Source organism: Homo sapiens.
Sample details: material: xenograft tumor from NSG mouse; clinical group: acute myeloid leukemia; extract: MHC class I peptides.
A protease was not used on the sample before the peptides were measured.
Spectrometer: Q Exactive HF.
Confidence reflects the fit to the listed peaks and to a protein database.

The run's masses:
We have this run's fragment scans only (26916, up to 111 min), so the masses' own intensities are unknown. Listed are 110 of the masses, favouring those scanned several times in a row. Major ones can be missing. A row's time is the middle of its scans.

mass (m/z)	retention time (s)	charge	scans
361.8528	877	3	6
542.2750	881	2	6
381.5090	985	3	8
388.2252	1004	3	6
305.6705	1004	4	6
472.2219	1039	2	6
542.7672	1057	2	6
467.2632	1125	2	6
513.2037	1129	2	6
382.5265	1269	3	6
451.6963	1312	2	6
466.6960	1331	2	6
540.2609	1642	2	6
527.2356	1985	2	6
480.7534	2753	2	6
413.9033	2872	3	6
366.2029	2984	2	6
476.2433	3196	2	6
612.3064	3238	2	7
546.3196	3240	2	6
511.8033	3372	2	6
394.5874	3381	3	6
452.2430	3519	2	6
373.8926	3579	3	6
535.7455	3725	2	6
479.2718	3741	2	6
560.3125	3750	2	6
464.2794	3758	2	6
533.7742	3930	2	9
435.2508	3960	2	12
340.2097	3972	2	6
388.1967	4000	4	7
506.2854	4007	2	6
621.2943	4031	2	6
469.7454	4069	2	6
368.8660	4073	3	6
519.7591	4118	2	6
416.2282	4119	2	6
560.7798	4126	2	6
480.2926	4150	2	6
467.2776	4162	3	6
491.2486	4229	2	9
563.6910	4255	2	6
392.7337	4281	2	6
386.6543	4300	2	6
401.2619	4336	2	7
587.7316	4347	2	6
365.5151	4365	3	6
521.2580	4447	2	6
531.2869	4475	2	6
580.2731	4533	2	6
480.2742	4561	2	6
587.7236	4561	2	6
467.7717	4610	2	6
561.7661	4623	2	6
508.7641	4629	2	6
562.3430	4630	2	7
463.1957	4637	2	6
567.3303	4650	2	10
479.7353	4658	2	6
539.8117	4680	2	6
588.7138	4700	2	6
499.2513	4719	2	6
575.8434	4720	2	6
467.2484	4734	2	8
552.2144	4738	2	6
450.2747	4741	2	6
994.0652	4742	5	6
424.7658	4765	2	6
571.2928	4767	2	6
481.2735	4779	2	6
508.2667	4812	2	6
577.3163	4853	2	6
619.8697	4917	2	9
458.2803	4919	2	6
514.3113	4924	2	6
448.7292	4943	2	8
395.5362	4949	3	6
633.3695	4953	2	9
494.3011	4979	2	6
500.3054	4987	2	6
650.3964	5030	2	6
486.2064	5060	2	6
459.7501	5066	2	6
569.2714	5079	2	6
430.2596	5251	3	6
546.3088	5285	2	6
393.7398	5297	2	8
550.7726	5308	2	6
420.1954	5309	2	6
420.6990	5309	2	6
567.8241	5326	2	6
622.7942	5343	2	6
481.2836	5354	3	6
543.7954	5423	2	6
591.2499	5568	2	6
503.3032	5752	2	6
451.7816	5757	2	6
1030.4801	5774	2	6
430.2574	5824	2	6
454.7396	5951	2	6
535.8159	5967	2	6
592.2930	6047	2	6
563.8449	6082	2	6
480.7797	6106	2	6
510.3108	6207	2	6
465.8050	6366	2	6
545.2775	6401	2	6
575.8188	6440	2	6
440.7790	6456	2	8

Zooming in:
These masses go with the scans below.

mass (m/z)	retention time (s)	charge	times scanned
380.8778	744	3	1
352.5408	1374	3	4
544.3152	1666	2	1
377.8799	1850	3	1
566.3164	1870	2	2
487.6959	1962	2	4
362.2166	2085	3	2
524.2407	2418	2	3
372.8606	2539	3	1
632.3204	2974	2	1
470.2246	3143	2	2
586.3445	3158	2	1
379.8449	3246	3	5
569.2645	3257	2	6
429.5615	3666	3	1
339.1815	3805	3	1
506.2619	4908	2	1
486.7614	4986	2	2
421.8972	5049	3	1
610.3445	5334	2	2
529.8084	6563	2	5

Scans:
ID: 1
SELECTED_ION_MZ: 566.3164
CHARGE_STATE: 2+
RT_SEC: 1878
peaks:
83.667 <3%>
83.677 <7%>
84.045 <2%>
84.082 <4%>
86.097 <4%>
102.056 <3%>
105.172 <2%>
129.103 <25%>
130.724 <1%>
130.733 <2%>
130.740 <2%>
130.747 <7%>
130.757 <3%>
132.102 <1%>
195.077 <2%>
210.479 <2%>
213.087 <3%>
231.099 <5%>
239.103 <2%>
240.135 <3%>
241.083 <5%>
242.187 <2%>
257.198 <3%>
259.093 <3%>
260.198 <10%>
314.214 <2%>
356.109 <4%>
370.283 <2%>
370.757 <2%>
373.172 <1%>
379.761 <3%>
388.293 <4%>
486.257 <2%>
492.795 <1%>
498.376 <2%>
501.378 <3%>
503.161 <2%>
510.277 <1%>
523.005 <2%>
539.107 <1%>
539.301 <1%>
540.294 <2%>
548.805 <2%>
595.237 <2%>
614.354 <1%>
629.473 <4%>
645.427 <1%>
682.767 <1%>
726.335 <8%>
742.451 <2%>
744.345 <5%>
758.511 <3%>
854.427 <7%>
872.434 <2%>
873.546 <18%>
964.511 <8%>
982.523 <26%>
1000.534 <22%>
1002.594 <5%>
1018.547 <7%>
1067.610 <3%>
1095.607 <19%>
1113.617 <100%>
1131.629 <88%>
Interpretation: EEDEKLKKL, probability 99%
Ion assignments: 132.102 (y1); 260.198 (y2); 388.293 (y3); 501.378 (y4); 629.473 (y5); 758.511 (y6); 379.761 (y6²⁺); 873.546 (y7); 1002.594 (y8); 259.093 (b2); 503.161 (b4); 744.345 (b6); 872.434 (b7); 1000.534 (b8); 242.187 (y2-H2O); 370.283 (y3-H2O); 370.757 (y6-H2O²⁺); 492.795 (y8-H2O²⁺); 241.083 (b2-H2O); 356.109 (b3-H2O); 726.335 (b6-H2O); 854.427 (b7-H2O); 982.523 (b8-H2O); 102.056 (a1); 231.099 (a2); 1131.629 (prec); 373.172 (internal DEK); 486.257 (internal DEKL); 498.376 (internal KLKK); 84.045 (E-H2O immonium); 84.082 (K-NH3 immonium); 86.097 (L/I immonium)

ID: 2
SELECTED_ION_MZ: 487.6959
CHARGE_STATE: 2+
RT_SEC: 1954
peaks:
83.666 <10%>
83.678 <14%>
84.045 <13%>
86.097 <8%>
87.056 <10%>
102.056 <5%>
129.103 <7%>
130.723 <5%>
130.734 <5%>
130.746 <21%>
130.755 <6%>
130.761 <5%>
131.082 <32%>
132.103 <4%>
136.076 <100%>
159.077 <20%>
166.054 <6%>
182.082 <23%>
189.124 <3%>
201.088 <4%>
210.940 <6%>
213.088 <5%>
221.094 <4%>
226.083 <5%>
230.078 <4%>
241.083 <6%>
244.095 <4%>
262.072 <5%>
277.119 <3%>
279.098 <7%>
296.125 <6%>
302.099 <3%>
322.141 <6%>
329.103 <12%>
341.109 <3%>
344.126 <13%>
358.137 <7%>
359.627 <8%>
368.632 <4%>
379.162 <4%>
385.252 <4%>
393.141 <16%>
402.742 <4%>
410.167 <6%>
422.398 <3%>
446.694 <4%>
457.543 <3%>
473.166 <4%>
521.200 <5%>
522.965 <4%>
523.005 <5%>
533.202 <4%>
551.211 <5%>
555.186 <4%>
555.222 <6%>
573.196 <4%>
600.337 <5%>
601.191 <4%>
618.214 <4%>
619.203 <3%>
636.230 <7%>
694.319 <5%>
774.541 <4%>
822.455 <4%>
Interpretation: SAYGGDQNY, probability 99%
Ion assignments: 182.082 (y1); 296.125 (y2); 159.077 (b2); 322.141 (b3); 379.162 (b4); 551.211 (b6); 279.098 (y2-NH3); 521.200 (y4-H2O); 636.230 (y6-NH3); 533.202 (b6-H2O); 131.082 (a2); 221.094 (internal YG); 230.078 (internal GGD); 244.095 (internal DQ); 358.137 (internal DQN); 393.141 (internal YGGD); 84.045 (Q-NH3 immonium); 87.056 (N immonium); 136.076 (Y immonium)

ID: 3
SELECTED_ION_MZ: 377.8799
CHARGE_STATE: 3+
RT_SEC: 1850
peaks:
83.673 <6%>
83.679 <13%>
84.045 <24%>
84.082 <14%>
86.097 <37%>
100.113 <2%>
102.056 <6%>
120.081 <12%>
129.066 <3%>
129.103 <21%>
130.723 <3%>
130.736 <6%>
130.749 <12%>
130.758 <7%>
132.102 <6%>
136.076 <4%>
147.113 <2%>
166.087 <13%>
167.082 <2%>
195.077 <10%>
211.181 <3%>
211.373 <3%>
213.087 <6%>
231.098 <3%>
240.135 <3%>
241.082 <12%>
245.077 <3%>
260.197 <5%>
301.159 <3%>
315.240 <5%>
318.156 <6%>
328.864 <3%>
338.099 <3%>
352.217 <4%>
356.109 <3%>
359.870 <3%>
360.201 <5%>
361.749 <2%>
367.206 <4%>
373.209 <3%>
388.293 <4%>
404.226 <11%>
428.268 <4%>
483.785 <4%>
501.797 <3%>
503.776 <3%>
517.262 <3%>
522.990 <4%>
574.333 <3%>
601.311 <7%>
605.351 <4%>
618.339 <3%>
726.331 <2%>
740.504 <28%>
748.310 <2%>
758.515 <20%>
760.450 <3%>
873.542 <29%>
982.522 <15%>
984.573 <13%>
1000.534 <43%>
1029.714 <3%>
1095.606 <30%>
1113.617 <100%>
The same neutral mass as scan 1, in a different charge state and at about the same time. Shared peaks include that scan's b8, y1, y2, y3, y6 and y7.
Interpretation: EEDEKLKKL, probability 99%
Ion assignments: 132.102 (y1); 260.197 (y2); 388.293 (y3); 315.240 (y5²⁺); 758.515 (y6); 873.542 (y7); 501.797 (y8²⁺); 1000.534 (b8); 740.504 (y6-H2O); 428.268 (y7-H2O²⁺); 984.573 (y8-H2O); 241.082 (b2-H2O); 356.109 (b3-H2O); 726.331 (b6-H2O); 982.522 (b8-H2O); 102.056 (a1); 231.098 (a2); 84.045 (E-H2O immonium); 84.082 (K-NH3 immonium); 86.097 (L/I immonium)

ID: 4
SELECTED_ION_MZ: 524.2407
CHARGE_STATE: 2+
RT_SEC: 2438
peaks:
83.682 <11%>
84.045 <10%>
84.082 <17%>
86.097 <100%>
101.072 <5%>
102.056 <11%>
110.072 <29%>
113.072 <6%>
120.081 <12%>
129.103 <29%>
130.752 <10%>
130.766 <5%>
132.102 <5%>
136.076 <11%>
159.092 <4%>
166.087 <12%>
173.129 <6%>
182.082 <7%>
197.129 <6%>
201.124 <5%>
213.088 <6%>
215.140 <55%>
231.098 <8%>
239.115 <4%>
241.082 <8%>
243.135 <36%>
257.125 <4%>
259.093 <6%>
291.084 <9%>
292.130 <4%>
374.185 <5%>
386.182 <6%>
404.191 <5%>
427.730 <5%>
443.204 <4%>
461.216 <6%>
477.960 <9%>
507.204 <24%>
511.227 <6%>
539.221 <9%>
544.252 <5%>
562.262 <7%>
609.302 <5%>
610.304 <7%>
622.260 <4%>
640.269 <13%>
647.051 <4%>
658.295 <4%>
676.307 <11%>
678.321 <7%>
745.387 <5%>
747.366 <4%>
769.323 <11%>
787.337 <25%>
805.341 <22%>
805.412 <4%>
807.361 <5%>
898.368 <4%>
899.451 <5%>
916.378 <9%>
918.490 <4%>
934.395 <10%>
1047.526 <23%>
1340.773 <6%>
Interpretation: IEENTGHTF, probability 99%
Ion assignments: 166.087 (y1); 404.191 (y3); 461.216 (y4); 562.262 (y5); 676.307 (y6); 805.341 (y7); 934.395 (y8); 243.135 (b2); 386.182 (y3-H2O); 443.204 (y4-H2O); 544.252 (y5-H2O); 658.295 (y6-H2O); 787.337 (y7-H2O); 916.378 (y8-H2O); 215.140 (a2); 231.098 (internal EE-CO); 239.115 (internal HT); 241.082 (internal EE-H2O); 259.093 (internal EE); 84.045 (E-H2O immonium); 86.097 (L/I immonium); 102.056 (E immonium); 110.072 (H immonium); 120.081 (F immonium)

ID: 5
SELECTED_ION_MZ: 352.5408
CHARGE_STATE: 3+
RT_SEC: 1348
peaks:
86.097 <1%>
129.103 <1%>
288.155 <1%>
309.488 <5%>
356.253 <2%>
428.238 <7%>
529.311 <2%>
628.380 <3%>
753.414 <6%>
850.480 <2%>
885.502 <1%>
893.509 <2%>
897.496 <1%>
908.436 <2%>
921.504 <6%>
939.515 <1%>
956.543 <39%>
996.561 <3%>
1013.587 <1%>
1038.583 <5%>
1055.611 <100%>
Interpretation: RRDVSRPAV, probability 90%
Ion assignments: 529.311 (y5); 628.380 (y6); 428.238 (b3); 753.414 (b6-NH3); 850.480 (b7-NH3); 921.504 (b8-NH3); 1055.611 (prec)

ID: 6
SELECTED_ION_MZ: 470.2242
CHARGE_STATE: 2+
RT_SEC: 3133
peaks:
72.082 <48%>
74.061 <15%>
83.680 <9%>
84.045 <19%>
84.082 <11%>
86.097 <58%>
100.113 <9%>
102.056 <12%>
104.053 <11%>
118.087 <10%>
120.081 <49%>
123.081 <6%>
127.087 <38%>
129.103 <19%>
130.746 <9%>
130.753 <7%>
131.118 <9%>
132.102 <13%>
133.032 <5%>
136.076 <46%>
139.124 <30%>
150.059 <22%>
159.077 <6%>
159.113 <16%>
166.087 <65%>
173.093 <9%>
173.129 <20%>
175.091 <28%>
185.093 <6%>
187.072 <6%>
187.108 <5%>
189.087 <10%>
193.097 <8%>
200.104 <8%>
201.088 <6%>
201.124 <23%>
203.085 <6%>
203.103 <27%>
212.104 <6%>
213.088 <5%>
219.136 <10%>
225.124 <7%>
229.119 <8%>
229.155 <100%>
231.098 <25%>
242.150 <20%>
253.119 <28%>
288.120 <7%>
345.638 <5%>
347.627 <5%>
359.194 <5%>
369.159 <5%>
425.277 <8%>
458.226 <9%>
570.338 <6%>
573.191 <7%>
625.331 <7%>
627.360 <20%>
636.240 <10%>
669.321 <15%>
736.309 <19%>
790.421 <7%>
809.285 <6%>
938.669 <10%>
Interpretation: TEGVAQTSF, probability 99%
Ion assignments: 166.087 (y1); 253.119 (y2); 231.098 (b2); 288.120 (b3); 458.226 (b5); 213.088 (b2-H2O); 669.321 (b7-H2O); 74.061 (a1); 203.103 (a2); 72.082 (V immonium); 84.045 (E-H2O immonium); 102.056 (E immonium); 120.081 (F immonium)

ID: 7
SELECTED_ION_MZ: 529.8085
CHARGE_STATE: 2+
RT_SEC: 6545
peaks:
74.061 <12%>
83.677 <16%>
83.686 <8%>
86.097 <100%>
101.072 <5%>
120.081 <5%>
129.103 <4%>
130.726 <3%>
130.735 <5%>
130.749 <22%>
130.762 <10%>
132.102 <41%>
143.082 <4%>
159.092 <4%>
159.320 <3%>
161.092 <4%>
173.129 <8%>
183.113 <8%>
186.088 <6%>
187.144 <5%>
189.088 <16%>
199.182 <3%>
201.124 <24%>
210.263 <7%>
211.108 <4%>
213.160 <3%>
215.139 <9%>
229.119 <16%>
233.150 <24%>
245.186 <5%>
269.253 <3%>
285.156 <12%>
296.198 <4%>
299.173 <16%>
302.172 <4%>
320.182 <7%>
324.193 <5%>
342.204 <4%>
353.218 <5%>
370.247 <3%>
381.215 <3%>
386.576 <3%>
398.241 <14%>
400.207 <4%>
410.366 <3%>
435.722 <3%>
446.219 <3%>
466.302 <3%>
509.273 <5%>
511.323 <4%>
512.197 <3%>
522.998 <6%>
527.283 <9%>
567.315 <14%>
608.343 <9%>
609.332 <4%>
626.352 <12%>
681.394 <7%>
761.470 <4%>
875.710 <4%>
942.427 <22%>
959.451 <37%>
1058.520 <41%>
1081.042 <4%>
Interpretation: EVIGQVLSTL, probability 99%
Ion assignments: 132.102 (y1); 233.150 (y2); 320.182 (y3); 229.119 (b2); 342.204 (b3); 527.283 (b5); 626.352 (b6); 215.139 (y2-H2O); 302.172 (y3-H2O); 211.108 (b2-H2O); 324.193 (b3-H2O); 381.215 (b4-H2O); 509.273 (b5-H2O); 608.343 (b6-H2O); 609.332 (b6-NH3); 201.124 (a2); 161.092 (internal ST-CO); 186.088 (internal GQ); 189.088 (internal ST); 213.160 (internal VI); 285.156 (internal GQV); 299.173 (internal IGQ); 398.241 (internal VIGQ); 74.061 (T immonium); 86.097 (L/I immonium); 101.072 (Q immonium)

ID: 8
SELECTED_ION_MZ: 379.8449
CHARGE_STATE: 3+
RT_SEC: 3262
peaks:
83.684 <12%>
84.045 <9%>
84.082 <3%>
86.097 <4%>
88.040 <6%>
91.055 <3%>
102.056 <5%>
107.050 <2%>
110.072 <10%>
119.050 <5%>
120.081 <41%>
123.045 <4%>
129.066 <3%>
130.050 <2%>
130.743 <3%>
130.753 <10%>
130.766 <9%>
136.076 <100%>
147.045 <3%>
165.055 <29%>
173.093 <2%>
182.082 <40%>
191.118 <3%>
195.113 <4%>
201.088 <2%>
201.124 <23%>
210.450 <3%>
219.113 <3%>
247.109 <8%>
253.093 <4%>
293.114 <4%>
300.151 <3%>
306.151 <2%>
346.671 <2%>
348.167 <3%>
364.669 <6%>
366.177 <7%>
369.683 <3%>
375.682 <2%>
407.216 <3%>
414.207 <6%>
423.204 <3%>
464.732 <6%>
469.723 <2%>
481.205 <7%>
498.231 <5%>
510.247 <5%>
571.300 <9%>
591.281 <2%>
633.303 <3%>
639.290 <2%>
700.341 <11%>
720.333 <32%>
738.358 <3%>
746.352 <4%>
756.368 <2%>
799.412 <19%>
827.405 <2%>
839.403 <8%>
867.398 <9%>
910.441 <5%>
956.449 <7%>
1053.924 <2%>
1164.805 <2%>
Interpretation: DIHDKFAEY, probability 98%
Ion assignments: 182.082 (y1); 366.177 (b3); 481.205 (b4); 756.368 (b6); 827.405 (b7); 414.207 (b7²⁺); 956.449 (b8); 293.114 (y2-H2O); 348.167 (b3-H2O); 738.358 (b6-H2O); 369.683 (b6-H2O²⁺); 469.723 (b8-H2O²⁺); 88.040 (a1); 201.124 (a2); 799.412 (a7); 173.093 (internal AE-CO); 191.118 (internal FA-CO); 201.088 (internal AE); 219.113 (internal FA); 253.093 (internal HD); 84.045 (E-H2O immonium); 84.082 (K-NH3 immonium); 86.097 (L/I immonium); 102.056 (E immonium); 110.072 (H immonium); 120.081 (F immonium); 136.076 (Y immonium)

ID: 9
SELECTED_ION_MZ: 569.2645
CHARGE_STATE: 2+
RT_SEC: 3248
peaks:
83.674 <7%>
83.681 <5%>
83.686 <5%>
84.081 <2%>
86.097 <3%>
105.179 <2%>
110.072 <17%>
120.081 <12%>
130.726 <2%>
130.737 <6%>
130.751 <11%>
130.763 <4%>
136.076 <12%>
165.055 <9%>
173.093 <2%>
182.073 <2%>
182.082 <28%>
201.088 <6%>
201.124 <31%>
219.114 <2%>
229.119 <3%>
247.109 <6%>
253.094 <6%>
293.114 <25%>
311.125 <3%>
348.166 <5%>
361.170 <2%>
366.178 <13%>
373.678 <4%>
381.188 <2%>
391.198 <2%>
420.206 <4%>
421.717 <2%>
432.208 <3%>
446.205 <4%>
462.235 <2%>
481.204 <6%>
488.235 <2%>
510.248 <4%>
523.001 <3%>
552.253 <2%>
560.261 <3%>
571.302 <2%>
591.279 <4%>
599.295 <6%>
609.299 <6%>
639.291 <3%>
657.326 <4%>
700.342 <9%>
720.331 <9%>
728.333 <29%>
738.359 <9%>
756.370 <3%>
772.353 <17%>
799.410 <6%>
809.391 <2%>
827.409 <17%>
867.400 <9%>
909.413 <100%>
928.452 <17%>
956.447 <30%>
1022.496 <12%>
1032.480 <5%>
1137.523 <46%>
The same neutral mass as scan 8, at another charge and at about the same time. Shared peaks include scan 8's b3, b4, b6, b7, b8 and y1.
Interpretation: DIHDKFAEY, probability 99%
Ion assignments: 182.082 (y1); 311.125 (y2); 657.326 (y5); 772.353 (y6); 909.413 (y7); 1022.496 (y8); 229.119 (b2); 366.178 (b3); 481.204 (b4); 609.299 (b5); 756.370 (b6); 827.409 (b7); 956.447 (b8); 293.114 (y2-H2O); 446.205 (y7-H2O²⁺); 348.166 (b3-H2O); 738.359 (b6-H2O); 809.391 (b7-H2O); 201.124 (a2); 799.410 (a7); 928.452 (a8); 560.261 (prec-H2O²⁺); 1137.523 (prec); 173.093 (internal AE-CO); 201.088 (internal AE); 219.114 (internal FA); 253.094 (internal HD); 381.188 (internal HDK); 391.198 (internal DKF); 462.235 (internal DKFA); 84.081 (K-NH3 immonium); 86.097 (L/I immonium); 110.072 (H immonium); 120.081 (F immonium); 136.076 (Y immonium)

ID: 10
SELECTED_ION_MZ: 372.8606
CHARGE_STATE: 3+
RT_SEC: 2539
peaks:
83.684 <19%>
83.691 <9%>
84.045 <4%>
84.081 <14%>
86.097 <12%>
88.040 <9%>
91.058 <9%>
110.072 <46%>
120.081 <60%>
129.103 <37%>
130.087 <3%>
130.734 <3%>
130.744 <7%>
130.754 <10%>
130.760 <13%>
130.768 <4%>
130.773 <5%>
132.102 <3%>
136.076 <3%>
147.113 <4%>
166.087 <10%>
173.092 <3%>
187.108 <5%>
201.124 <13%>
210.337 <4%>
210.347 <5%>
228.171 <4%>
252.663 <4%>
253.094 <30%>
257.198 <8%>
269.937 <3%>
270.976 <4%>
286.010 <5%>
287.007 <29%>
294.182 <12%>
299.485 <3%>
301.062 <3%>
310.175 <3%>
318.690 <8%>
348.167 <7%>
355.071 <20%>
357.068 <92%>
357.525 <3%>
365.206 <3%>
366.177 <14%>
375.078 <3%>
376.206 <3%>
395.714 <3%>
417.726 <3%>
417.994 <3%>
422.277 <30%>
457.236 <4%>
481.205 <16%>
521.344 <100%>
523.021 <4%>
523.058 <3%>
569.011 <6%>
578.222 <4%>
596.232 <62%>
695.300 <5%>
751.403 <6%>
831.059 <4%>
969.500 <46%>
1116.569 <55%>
Interpretation: HDIDDVKKF, probability 99%
Ion assignments: 166.087 (y1); 294.182 (y2); 422.277 (y3); 521.344 (y4); 318.690 (y5²⁺); 751.403 (y6); 376.206 (y6²⁺); 253.094 (b2); 366.177 (b3); 481.205 (b4); 596.232 (b5); 695.300 (b6); 252.663 (y4-NH3²⁺); 310.175 (y5-NH3²⁺); 348.167 (b3-H2O); 578.222 (b5-H2O); 1116.569 (prec); 228.171 (internal VK); 257.198 (internal KK); 84.081 (K-NH3 immonium); 86.097 (L/I immonium); 88.040 (D immonium); 110.072 (H immonium); 120.081 (F immonium)

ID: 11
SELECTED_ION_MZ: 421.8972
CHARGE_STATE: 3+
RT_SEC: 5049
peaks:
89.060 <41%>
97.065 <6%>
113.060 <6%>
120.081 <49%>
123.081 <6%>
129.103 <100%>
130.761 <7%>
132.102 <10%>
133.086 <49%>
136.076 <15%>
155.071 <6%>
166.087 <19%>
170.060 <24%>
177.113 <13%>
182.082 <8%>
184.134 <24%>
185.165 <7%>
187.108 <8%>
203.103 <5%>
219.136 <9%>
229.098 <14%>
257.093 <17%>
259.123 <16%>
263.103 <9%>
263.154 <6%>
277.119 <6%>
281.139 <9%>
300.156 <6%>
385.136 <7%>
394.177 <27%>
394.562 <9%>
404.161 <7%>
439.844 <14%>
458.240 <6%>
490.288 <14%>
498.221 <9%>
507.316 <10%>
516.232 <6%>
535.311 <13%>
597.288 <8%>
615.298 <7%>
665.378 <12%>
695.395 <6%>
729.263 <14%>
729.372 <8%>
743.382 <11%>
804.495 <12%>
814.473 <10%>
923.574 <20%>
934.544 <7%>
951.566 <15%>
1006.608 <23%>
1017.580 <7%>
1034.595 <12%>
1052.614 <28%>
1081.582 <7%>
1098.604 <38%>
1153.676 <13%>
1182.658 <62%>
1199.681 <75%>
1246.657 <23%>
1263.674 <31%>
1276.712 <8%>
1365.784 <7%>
Interpretation: QRIHLRFM[Oxidation]F, probability 90%
Ion assignments: 166.087 (y1); 729.372 (y5); 535.311 (b4); 804.495 (b6); 951.566 (b7); 1098.604 (b8); 665.378 (y5-CH4SO); 934.544 (b7-NH3); 1081.582 (b8-NH3); 507.316 (a4); 923.574 (a7); 1263.674 (prec); 120.081 (F immonium)

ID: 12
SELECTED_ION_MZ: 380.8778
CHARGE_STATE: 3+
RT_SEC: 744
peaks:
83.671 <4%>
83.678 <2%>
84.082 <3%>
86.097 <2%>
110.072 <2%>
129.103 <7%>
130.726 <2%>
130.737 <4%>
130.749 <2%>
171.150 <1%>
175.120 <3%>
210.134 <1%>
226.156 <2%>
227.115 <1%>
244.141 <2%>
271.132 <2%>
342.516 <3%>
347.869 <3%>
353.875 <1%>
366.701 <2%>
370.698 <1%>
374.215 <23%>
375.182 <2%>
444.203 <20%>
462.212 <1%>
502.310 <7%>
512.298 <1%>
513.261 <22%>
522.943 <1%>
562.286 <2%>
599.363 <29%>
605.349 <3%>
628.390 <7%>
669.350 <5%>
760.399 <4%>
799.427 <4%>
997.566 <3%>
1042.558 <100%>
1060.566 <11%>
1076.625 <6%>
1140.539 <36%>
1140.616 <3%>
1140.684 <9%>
Interpretation: not identified

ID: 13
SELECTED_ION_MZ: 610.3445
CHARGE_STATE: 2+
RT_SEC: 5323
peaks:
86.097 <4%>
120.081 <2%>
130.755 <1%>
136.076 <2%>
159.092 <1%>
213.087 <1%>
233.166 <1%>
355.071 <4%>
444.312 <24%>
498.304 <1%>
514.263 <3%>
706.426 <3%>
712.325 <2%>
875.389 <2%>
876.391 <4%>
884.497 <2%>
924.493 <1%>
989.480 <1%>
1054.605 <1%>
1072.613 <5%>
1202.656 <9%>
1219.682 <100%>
Interpretation: RELDTLRGIF, probability 90%
Ion assignments: 706.426 (y6); 514.263 (b4); 884.497 (b7); 1054.605 (b9); 924.493 (b8-NH3); 1219.682 (prec); 86.097 (L/I immonium); 120.081 (F immonium)

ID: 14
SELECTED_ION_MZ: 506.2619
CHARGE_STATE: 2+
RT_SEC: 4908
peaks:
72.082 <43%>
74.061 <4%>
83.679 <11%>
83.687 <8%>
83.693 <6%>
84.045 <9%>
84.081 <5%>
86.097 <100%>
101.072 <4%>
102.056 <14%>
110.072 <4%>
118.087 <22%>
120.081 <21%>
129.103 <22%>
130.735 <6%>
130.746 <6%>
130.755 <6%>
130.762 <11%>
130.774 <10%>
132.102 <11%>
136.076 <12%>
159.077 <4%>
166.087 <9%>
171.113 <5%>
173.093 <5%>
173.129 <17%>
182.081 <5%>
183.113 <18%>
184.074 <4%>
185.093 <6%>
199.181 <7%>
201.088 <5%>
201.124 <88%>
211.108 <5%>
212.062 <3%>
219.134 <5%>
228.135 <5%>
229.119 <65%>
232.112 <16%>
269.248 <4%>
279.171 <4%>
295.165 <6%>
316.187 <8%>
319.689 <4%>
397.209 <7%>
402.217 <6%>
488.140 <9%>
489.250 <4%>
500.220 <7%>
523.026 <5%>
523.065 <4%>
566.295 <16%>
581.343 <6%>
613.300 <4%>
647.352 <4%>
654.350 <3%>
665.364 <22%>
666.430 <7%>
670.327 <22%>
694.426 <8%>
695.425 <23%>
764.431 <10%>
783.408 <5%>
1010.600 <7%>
Interpretation: DIIGICKSY, probability 98%
Ion assignments: 182.081 (y1); 397.209 (y3); 500.220 (y4); 613.300 (y5); 670.327 (y6); 783.408 (y7); 229.119 (b2); 211.108 (b2-H2O); 201.124 (a2); 402.217 (internal GICK); 84.081 (K-NH3 immonium); 86.097 (L/I immonium); 136.076 (Y immonium)

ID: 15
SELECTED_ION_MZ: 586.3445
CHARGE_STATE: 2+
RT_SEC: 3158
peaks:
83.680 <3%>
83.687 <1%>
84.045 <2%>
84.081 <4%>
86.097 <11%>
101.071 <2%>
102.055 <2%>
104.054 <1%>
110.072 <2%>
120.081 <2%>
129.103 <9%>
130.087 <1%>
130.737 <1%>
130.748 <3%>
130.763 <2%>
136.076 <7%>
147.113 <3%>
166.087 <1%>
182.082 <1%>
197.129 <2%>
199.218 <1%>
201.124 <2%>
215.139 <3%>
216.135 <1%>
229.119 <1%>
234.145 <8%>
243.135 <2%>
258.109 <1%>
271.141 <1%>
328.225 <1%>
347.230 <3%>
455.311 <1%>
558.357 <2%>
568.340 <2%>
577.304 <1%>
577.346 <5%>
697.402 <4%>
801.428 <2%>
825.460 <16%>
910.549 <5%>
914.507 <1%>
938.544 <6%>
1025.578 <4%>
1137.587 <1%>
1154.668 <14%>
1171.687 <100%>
Interpretation: QRIEGLQISK, probability 90%
Ion assignments: 147.113 (y1); 234.145 (y2); 347.230 (y3); 697.402 (b6); 825.460 (b7); 938.544 (b8); 1025.578 (b9); 129.103 (y1-H2O); 130.087 (y1-NH3); 216.135 (y2-H2O); 101.071 (a1); 910.549 (a8); 577.346 (prec-H2O²⁺); 1171.687 (prec); 84.045 (E-H2O immonium); 84.081 (K-NH3 immonium); 86.097 (L/I immonium); 102.055 (E immonium)

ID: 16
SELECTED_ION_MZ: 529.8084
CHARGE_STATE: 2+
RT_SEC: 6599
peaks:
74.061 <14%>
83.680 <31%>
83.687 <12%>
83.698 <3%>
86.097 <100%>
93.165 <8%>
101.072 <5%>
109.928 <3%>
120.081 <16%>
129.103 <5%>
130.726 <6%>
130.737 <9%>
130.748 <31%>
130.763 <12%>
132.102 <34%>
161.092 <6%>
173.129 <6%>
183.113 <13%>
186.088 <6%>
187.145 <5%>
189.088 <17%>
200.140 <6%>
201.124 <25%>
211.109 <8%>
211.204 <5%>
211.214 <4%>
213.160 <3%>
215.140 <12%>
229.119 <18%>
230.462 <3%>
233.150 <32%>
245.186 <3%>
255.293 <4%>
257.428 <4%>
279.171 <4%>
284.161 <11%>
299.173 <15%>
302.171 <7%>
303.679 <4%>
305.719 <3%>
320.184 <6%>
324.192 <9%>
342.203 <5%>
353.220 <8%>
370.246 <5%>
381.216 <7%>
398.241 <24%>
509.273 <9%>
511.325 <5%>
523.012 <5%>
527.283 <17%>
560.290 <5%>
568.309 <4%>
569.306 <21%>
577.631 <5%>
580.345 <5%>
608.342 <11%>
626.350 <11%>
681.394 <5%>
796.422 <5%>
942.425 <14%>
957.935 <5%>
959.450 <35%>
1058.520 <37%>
Same precursor as scan 7. Shared peaks include that scan's b2, b3, b5, b6, y1, y2 and y3.
Interpretation: EVIGQVLSTL, probability 99%
Ion assignments: 132.102 (y1); 233.150 (y2); 320.184 (y3); 229.119 (b2); 342.203 (b3); 527.283 (b5); 626.350 (b6); 215.140 (y2-H2O); 302.171 (y3-H2O); 211.109 (b2-H2O); 324.192 (b3-H2O); 381.216 (b4-H2O); 509.273 (b5-H2O); 608.342 (b6-H2O); 201.124 (a2); 299.173 (internal IGQ); 398.241 (internal VIGQ); 74.061 (T immonium); 86.097 (L/I immonium); 101.072 (Q immonium)

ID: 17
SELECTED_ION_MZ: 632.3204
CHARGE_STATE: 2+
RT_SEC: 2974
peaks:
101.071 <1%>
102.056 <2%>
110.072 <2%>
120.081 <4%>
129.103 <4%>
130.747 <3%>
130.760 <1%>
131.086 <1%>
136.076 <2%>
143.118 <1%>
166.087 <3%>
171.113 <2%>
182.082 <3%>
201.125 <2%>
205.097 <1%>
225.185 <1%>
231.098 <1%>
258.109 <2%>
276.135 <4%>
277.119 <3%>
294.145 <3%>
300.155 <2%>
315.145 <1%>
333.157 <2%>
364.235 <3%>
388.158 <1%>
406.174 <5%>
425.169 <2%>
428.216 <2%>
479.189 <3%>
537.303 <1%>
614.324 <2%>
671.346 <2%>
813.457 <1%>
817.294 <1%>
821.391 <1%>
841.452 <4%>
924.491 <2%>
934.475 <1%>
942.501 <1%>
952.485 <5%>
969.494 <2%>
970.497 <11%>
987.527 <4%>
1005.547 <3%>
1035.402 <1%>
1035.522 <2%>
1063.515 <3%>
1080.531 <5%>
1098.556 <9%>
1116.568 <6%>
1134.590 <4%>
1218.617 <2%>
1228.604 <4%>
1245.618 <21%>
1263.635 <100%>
Interpretation: EERKQGLEQF, probability 99%
Ion assignments: 166.087 (y1); 294.145 (y2); 1005.547 (y8); 1134.590 (y9); 671.346 (b5); 841.452 (b7); 970.497 (b8); 1098.556 (b9); 276.135 (y2-H2O); 277.119 (y2-NH3); 952.485 (b8-H2O); 102.056 (a1); 231.098 (a2); 813.457 (a7); 942.501 (a8); 1263.635 (prec); 300.155 (internal GLE); 428.216 (internal QGLE); 101.071 (Q immonium); 120.081 (F immonium)

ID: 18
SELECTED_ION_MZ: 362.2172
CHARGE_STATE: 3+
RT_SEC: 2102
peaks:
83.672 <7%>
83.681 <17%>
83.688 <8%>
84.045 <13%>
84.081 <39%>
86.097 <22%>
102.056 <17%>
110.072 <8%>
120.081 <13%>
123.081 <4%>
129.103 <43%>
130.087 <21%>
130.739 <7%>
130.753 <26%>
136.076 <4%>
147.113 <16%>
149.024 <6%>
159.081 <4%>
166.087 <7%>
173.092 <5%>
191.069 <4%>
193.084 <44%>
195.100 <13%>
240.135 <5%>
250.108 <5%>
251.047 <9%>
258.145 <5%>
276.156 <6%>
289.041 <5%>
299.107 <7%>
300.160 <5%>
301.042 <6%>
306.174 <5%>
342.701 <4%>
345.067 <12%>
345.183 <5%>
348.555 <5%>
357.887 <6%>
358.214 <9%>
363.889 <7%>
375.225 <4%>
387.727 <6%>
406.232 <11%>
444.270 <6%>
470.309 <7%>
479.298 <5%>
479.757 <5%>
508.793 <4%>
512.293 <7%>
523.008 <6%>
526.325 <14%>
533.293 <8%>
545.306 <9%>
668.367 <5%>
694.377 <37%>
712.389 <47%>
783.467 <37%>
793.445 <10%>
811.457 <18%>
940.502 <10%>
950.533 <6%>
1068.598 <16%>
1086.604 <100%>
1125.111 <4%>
Interpretation: unidentified
Seems to contain ions of: HRFLGTVEK (3+, m/z 362.87): 147.113 (y1); 276.156 (y2); 375.225 (y3); 533.293 (y5); 712.389 (b6); 793.445 (y7); 811.457 (b7); 940.502 (b8)

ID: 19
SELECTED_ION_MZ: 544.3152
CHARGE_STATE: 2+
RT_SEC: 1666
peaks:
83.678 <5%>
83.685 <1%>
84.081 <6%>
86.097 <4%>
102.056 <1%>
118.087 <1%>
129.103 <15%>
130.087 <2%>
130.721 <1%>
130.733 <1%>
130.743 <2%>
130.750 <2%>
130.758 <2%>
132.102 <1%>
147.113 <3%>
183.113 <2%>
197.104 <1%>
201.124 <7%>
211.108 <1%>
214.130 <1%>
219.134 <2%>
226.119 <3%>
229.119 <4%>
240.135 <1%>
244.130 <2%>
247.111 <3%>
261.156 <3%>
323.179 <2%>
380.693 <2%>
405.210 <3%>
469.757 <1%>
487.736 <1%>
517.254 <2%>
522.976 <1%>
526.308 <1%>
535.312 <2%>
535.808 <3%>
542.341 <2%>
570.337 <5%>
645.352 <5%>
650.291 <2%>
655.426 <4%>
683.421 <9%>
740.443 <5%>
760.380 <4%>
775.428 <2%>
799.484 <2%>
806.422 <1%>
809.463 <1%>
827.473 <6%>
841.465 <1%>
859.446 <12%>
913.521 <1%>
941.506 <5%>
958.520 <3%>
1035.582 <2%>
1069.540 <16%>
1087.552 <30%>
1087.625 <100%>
Interpretation: GRVGTVIGSNK, probability 99%
Ion assignments: 147.113 (y1); 261.156 (y2); 405.210 (y4); 775.428 (y8); 214.130 (b2); 570.337 (b6); 683.421 (b7); 740.443 (b8); 827.473 (b9); 129.103 (y1-H2O); 130.087 (y1-NH3); 244.130 (y2-NH3); 197.104 (b2-NH3); 809.463 (b9-H2O); 542.341 (a6); 655.426 (a7); 799.484 (a9); 535.312 (prec-H2O²⁺); 535.808 (prec-NH3²⁺); 1087.625 (prec); 84.081 (K-NH3 immonium); 86.097 (L/I immonium)

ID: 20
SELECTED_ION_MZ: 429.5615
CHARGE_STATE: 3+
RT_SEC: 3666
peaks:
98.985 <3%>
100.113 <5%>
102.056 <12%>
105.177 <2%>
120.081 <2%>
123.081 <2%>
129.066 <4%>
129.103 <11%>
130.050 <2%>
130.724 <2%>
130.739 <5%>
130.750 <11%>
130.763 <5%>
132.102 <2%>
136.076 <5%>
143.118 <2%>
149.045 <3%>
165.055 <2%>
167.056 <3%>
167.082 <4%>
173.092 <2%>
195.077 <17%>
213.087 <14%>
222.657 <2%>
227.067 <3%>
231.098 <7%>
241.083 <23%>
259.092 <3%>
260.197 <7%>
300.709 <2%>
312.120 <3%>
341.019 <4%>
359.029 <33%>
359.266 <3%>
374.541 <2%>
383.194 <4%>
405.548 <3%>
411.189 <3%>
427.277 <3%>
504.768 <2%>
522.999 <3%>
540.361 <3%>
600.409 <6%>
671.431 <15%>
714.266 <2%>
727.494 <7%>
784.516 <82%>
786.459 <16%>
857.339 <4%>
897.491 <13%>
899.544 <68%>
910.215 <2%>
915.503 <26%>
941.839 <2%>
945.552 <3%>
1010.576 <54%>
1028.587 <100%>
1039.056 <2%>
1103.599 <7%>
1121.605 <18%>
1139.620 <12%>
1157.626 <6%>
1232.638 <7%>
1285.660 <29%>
Interpretation: EEEDGGIIRRI, probability 99%
Ion assignments: 132.102 (y1); 222.657 (y3²⁺); 727.494 (y6); 784.516 (y7); 899.544 (y8); 1028.587 (y9); 1157.626 (y10); 259.092 (b2); 427.277 (y3-NH3); 540.361 (y4-NH3); 1010.576 (y9-H2O); 1139.620 (y10-H2O); 241.083 (b2-H2O); 102.056 (a1); 231.098 (a2)

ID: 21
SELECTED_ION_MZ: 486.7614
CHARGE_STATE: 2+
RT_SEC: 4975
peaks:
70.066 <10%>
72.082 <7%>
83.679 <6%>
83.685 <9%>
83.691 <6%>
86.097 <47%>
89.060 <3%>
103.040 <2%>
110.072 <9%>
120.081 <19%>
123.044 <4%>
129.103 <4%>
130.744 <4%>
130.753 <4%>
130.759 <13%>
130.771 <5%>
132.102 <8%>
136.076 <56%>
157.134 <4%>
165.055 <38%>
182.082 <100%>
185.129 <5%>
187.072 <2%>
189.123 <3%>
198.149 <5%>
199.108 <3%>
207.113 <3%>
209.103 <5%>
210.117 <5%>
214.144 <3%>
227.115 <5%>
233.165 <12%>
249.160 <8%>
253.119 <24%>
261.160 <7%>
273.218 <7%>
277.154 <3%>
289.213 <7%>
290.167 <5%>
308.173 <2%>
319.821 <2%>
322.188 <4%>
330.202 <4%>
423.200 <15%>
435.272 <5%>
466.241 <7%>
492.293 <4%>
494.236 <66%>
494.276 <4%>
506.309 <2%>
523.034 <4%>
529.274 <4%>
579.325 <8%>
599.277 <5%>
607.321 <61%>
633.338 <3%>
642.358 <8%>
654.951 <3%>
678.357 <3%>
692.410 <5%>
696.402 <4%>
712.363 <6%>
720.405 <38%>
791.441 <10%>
Interpretation: DAVHAILAY, probability 95%
Ion assignments: 182.082 (y1); 253.119 (y2); 187.072 (b2); 423.200 (b4); 494.236 (b5); 607.321 (b6); 720.405 (b7); 791.441 (b8); 466.241 (a5); 579.325 (a6); 692.410 (a7); 157.134 (internal AI-CO); 185.129 (internal AI); 209.103 (internal HA); 308.173 (internal AVH); 322.188 (internal HAI); 435.272 (internal HAIL); 72.082 (V immonium); 86.097 (L/I immonium); 110.072 (H immonium); 136.076 (Y immonium)

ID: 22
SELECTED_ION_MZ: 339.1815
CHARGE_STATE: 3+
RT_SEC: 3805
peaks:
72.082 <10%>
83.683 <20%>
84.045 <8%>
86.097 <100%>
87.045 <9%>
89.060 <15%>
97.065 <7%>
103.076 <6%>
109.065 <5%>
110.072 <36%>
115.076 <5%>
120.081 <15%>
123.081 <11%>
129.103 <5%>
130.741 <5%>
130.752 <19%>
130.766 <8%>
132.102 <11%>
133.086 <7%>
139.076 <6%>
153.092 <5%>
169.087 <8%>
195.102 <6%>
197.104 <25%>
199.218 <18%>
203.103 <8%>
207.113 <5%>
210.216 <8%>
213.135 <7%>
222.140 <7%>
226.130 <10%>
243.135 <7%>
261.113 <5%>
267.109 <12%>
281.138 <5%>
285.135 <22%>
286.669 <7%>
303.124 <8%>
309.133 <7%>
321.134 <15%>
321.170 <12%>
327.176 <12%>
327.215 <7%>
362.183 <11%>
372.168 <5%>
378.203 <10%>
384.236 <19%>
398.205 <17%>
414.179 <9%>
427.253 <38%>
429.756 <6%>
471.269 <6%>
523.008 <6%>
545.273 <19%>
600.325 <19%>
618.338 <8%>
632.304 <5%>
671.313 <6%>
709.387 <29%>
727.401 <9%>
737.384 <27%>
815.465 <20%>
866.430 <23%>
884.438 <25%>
Interpretation: GRLGSFHEL, probability 99%
Ion assignments: 132.102 (y1); 398.205 (y3); 545.273 (y4); 632.304 (y5); 327.215 (b3); 384.236 (b4); 471.269 (b5); 618.338 (b6); 378.203 (b7²⁺); 884.438 (b8); 243.135 (y2-H2O); 671.313 (y6-H2O); 197.104 (b2-NH3); 600.325 (b6-H2O); 737.384 (b7-H2O); 866.430 (b8-H2O); 267.109 (internal HE); 285.135 (internal FH); 372.168 (internal SFH); 414.179 (internal FHE); 84.045 (E-H2O immonium); 86.097 (L/I immonium); 110.072 (H immonium); 120.081 (F immonium)

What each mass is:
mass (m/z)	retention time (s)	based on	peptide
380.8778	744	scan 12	unassigned
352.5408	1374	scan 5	RRDVSRPAV
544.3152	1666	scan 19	GRVGTVIGSNK
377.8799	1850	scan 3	EEDEKLKKL
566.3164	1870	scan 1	EEDEKLKKL
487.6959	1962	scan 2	SAYGGDQNY
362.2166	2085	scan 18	unassigned
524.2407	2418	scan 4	IEENTGHTF
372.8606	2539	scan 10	HDIDDVKKF
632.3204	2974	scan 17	EERKQGLEQF
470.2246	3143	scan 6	TEGVAQTSF
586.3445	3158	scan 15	QRIEGLQISK
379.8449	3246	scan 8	DIHDKFAEY
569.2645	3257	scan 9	DIHDKFAEY
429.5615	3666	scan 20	EEEDGGIIRRI
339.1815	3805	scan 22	GRLGSFHEL
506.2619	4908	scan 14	DIIGICKSY
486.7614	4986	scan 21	DAVHAILAY
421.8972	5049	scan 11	QRIHLRFM[Oxidation]F
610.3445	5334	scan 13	RELDTLRGIF
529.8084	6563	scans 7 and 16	EVIGQVLSTL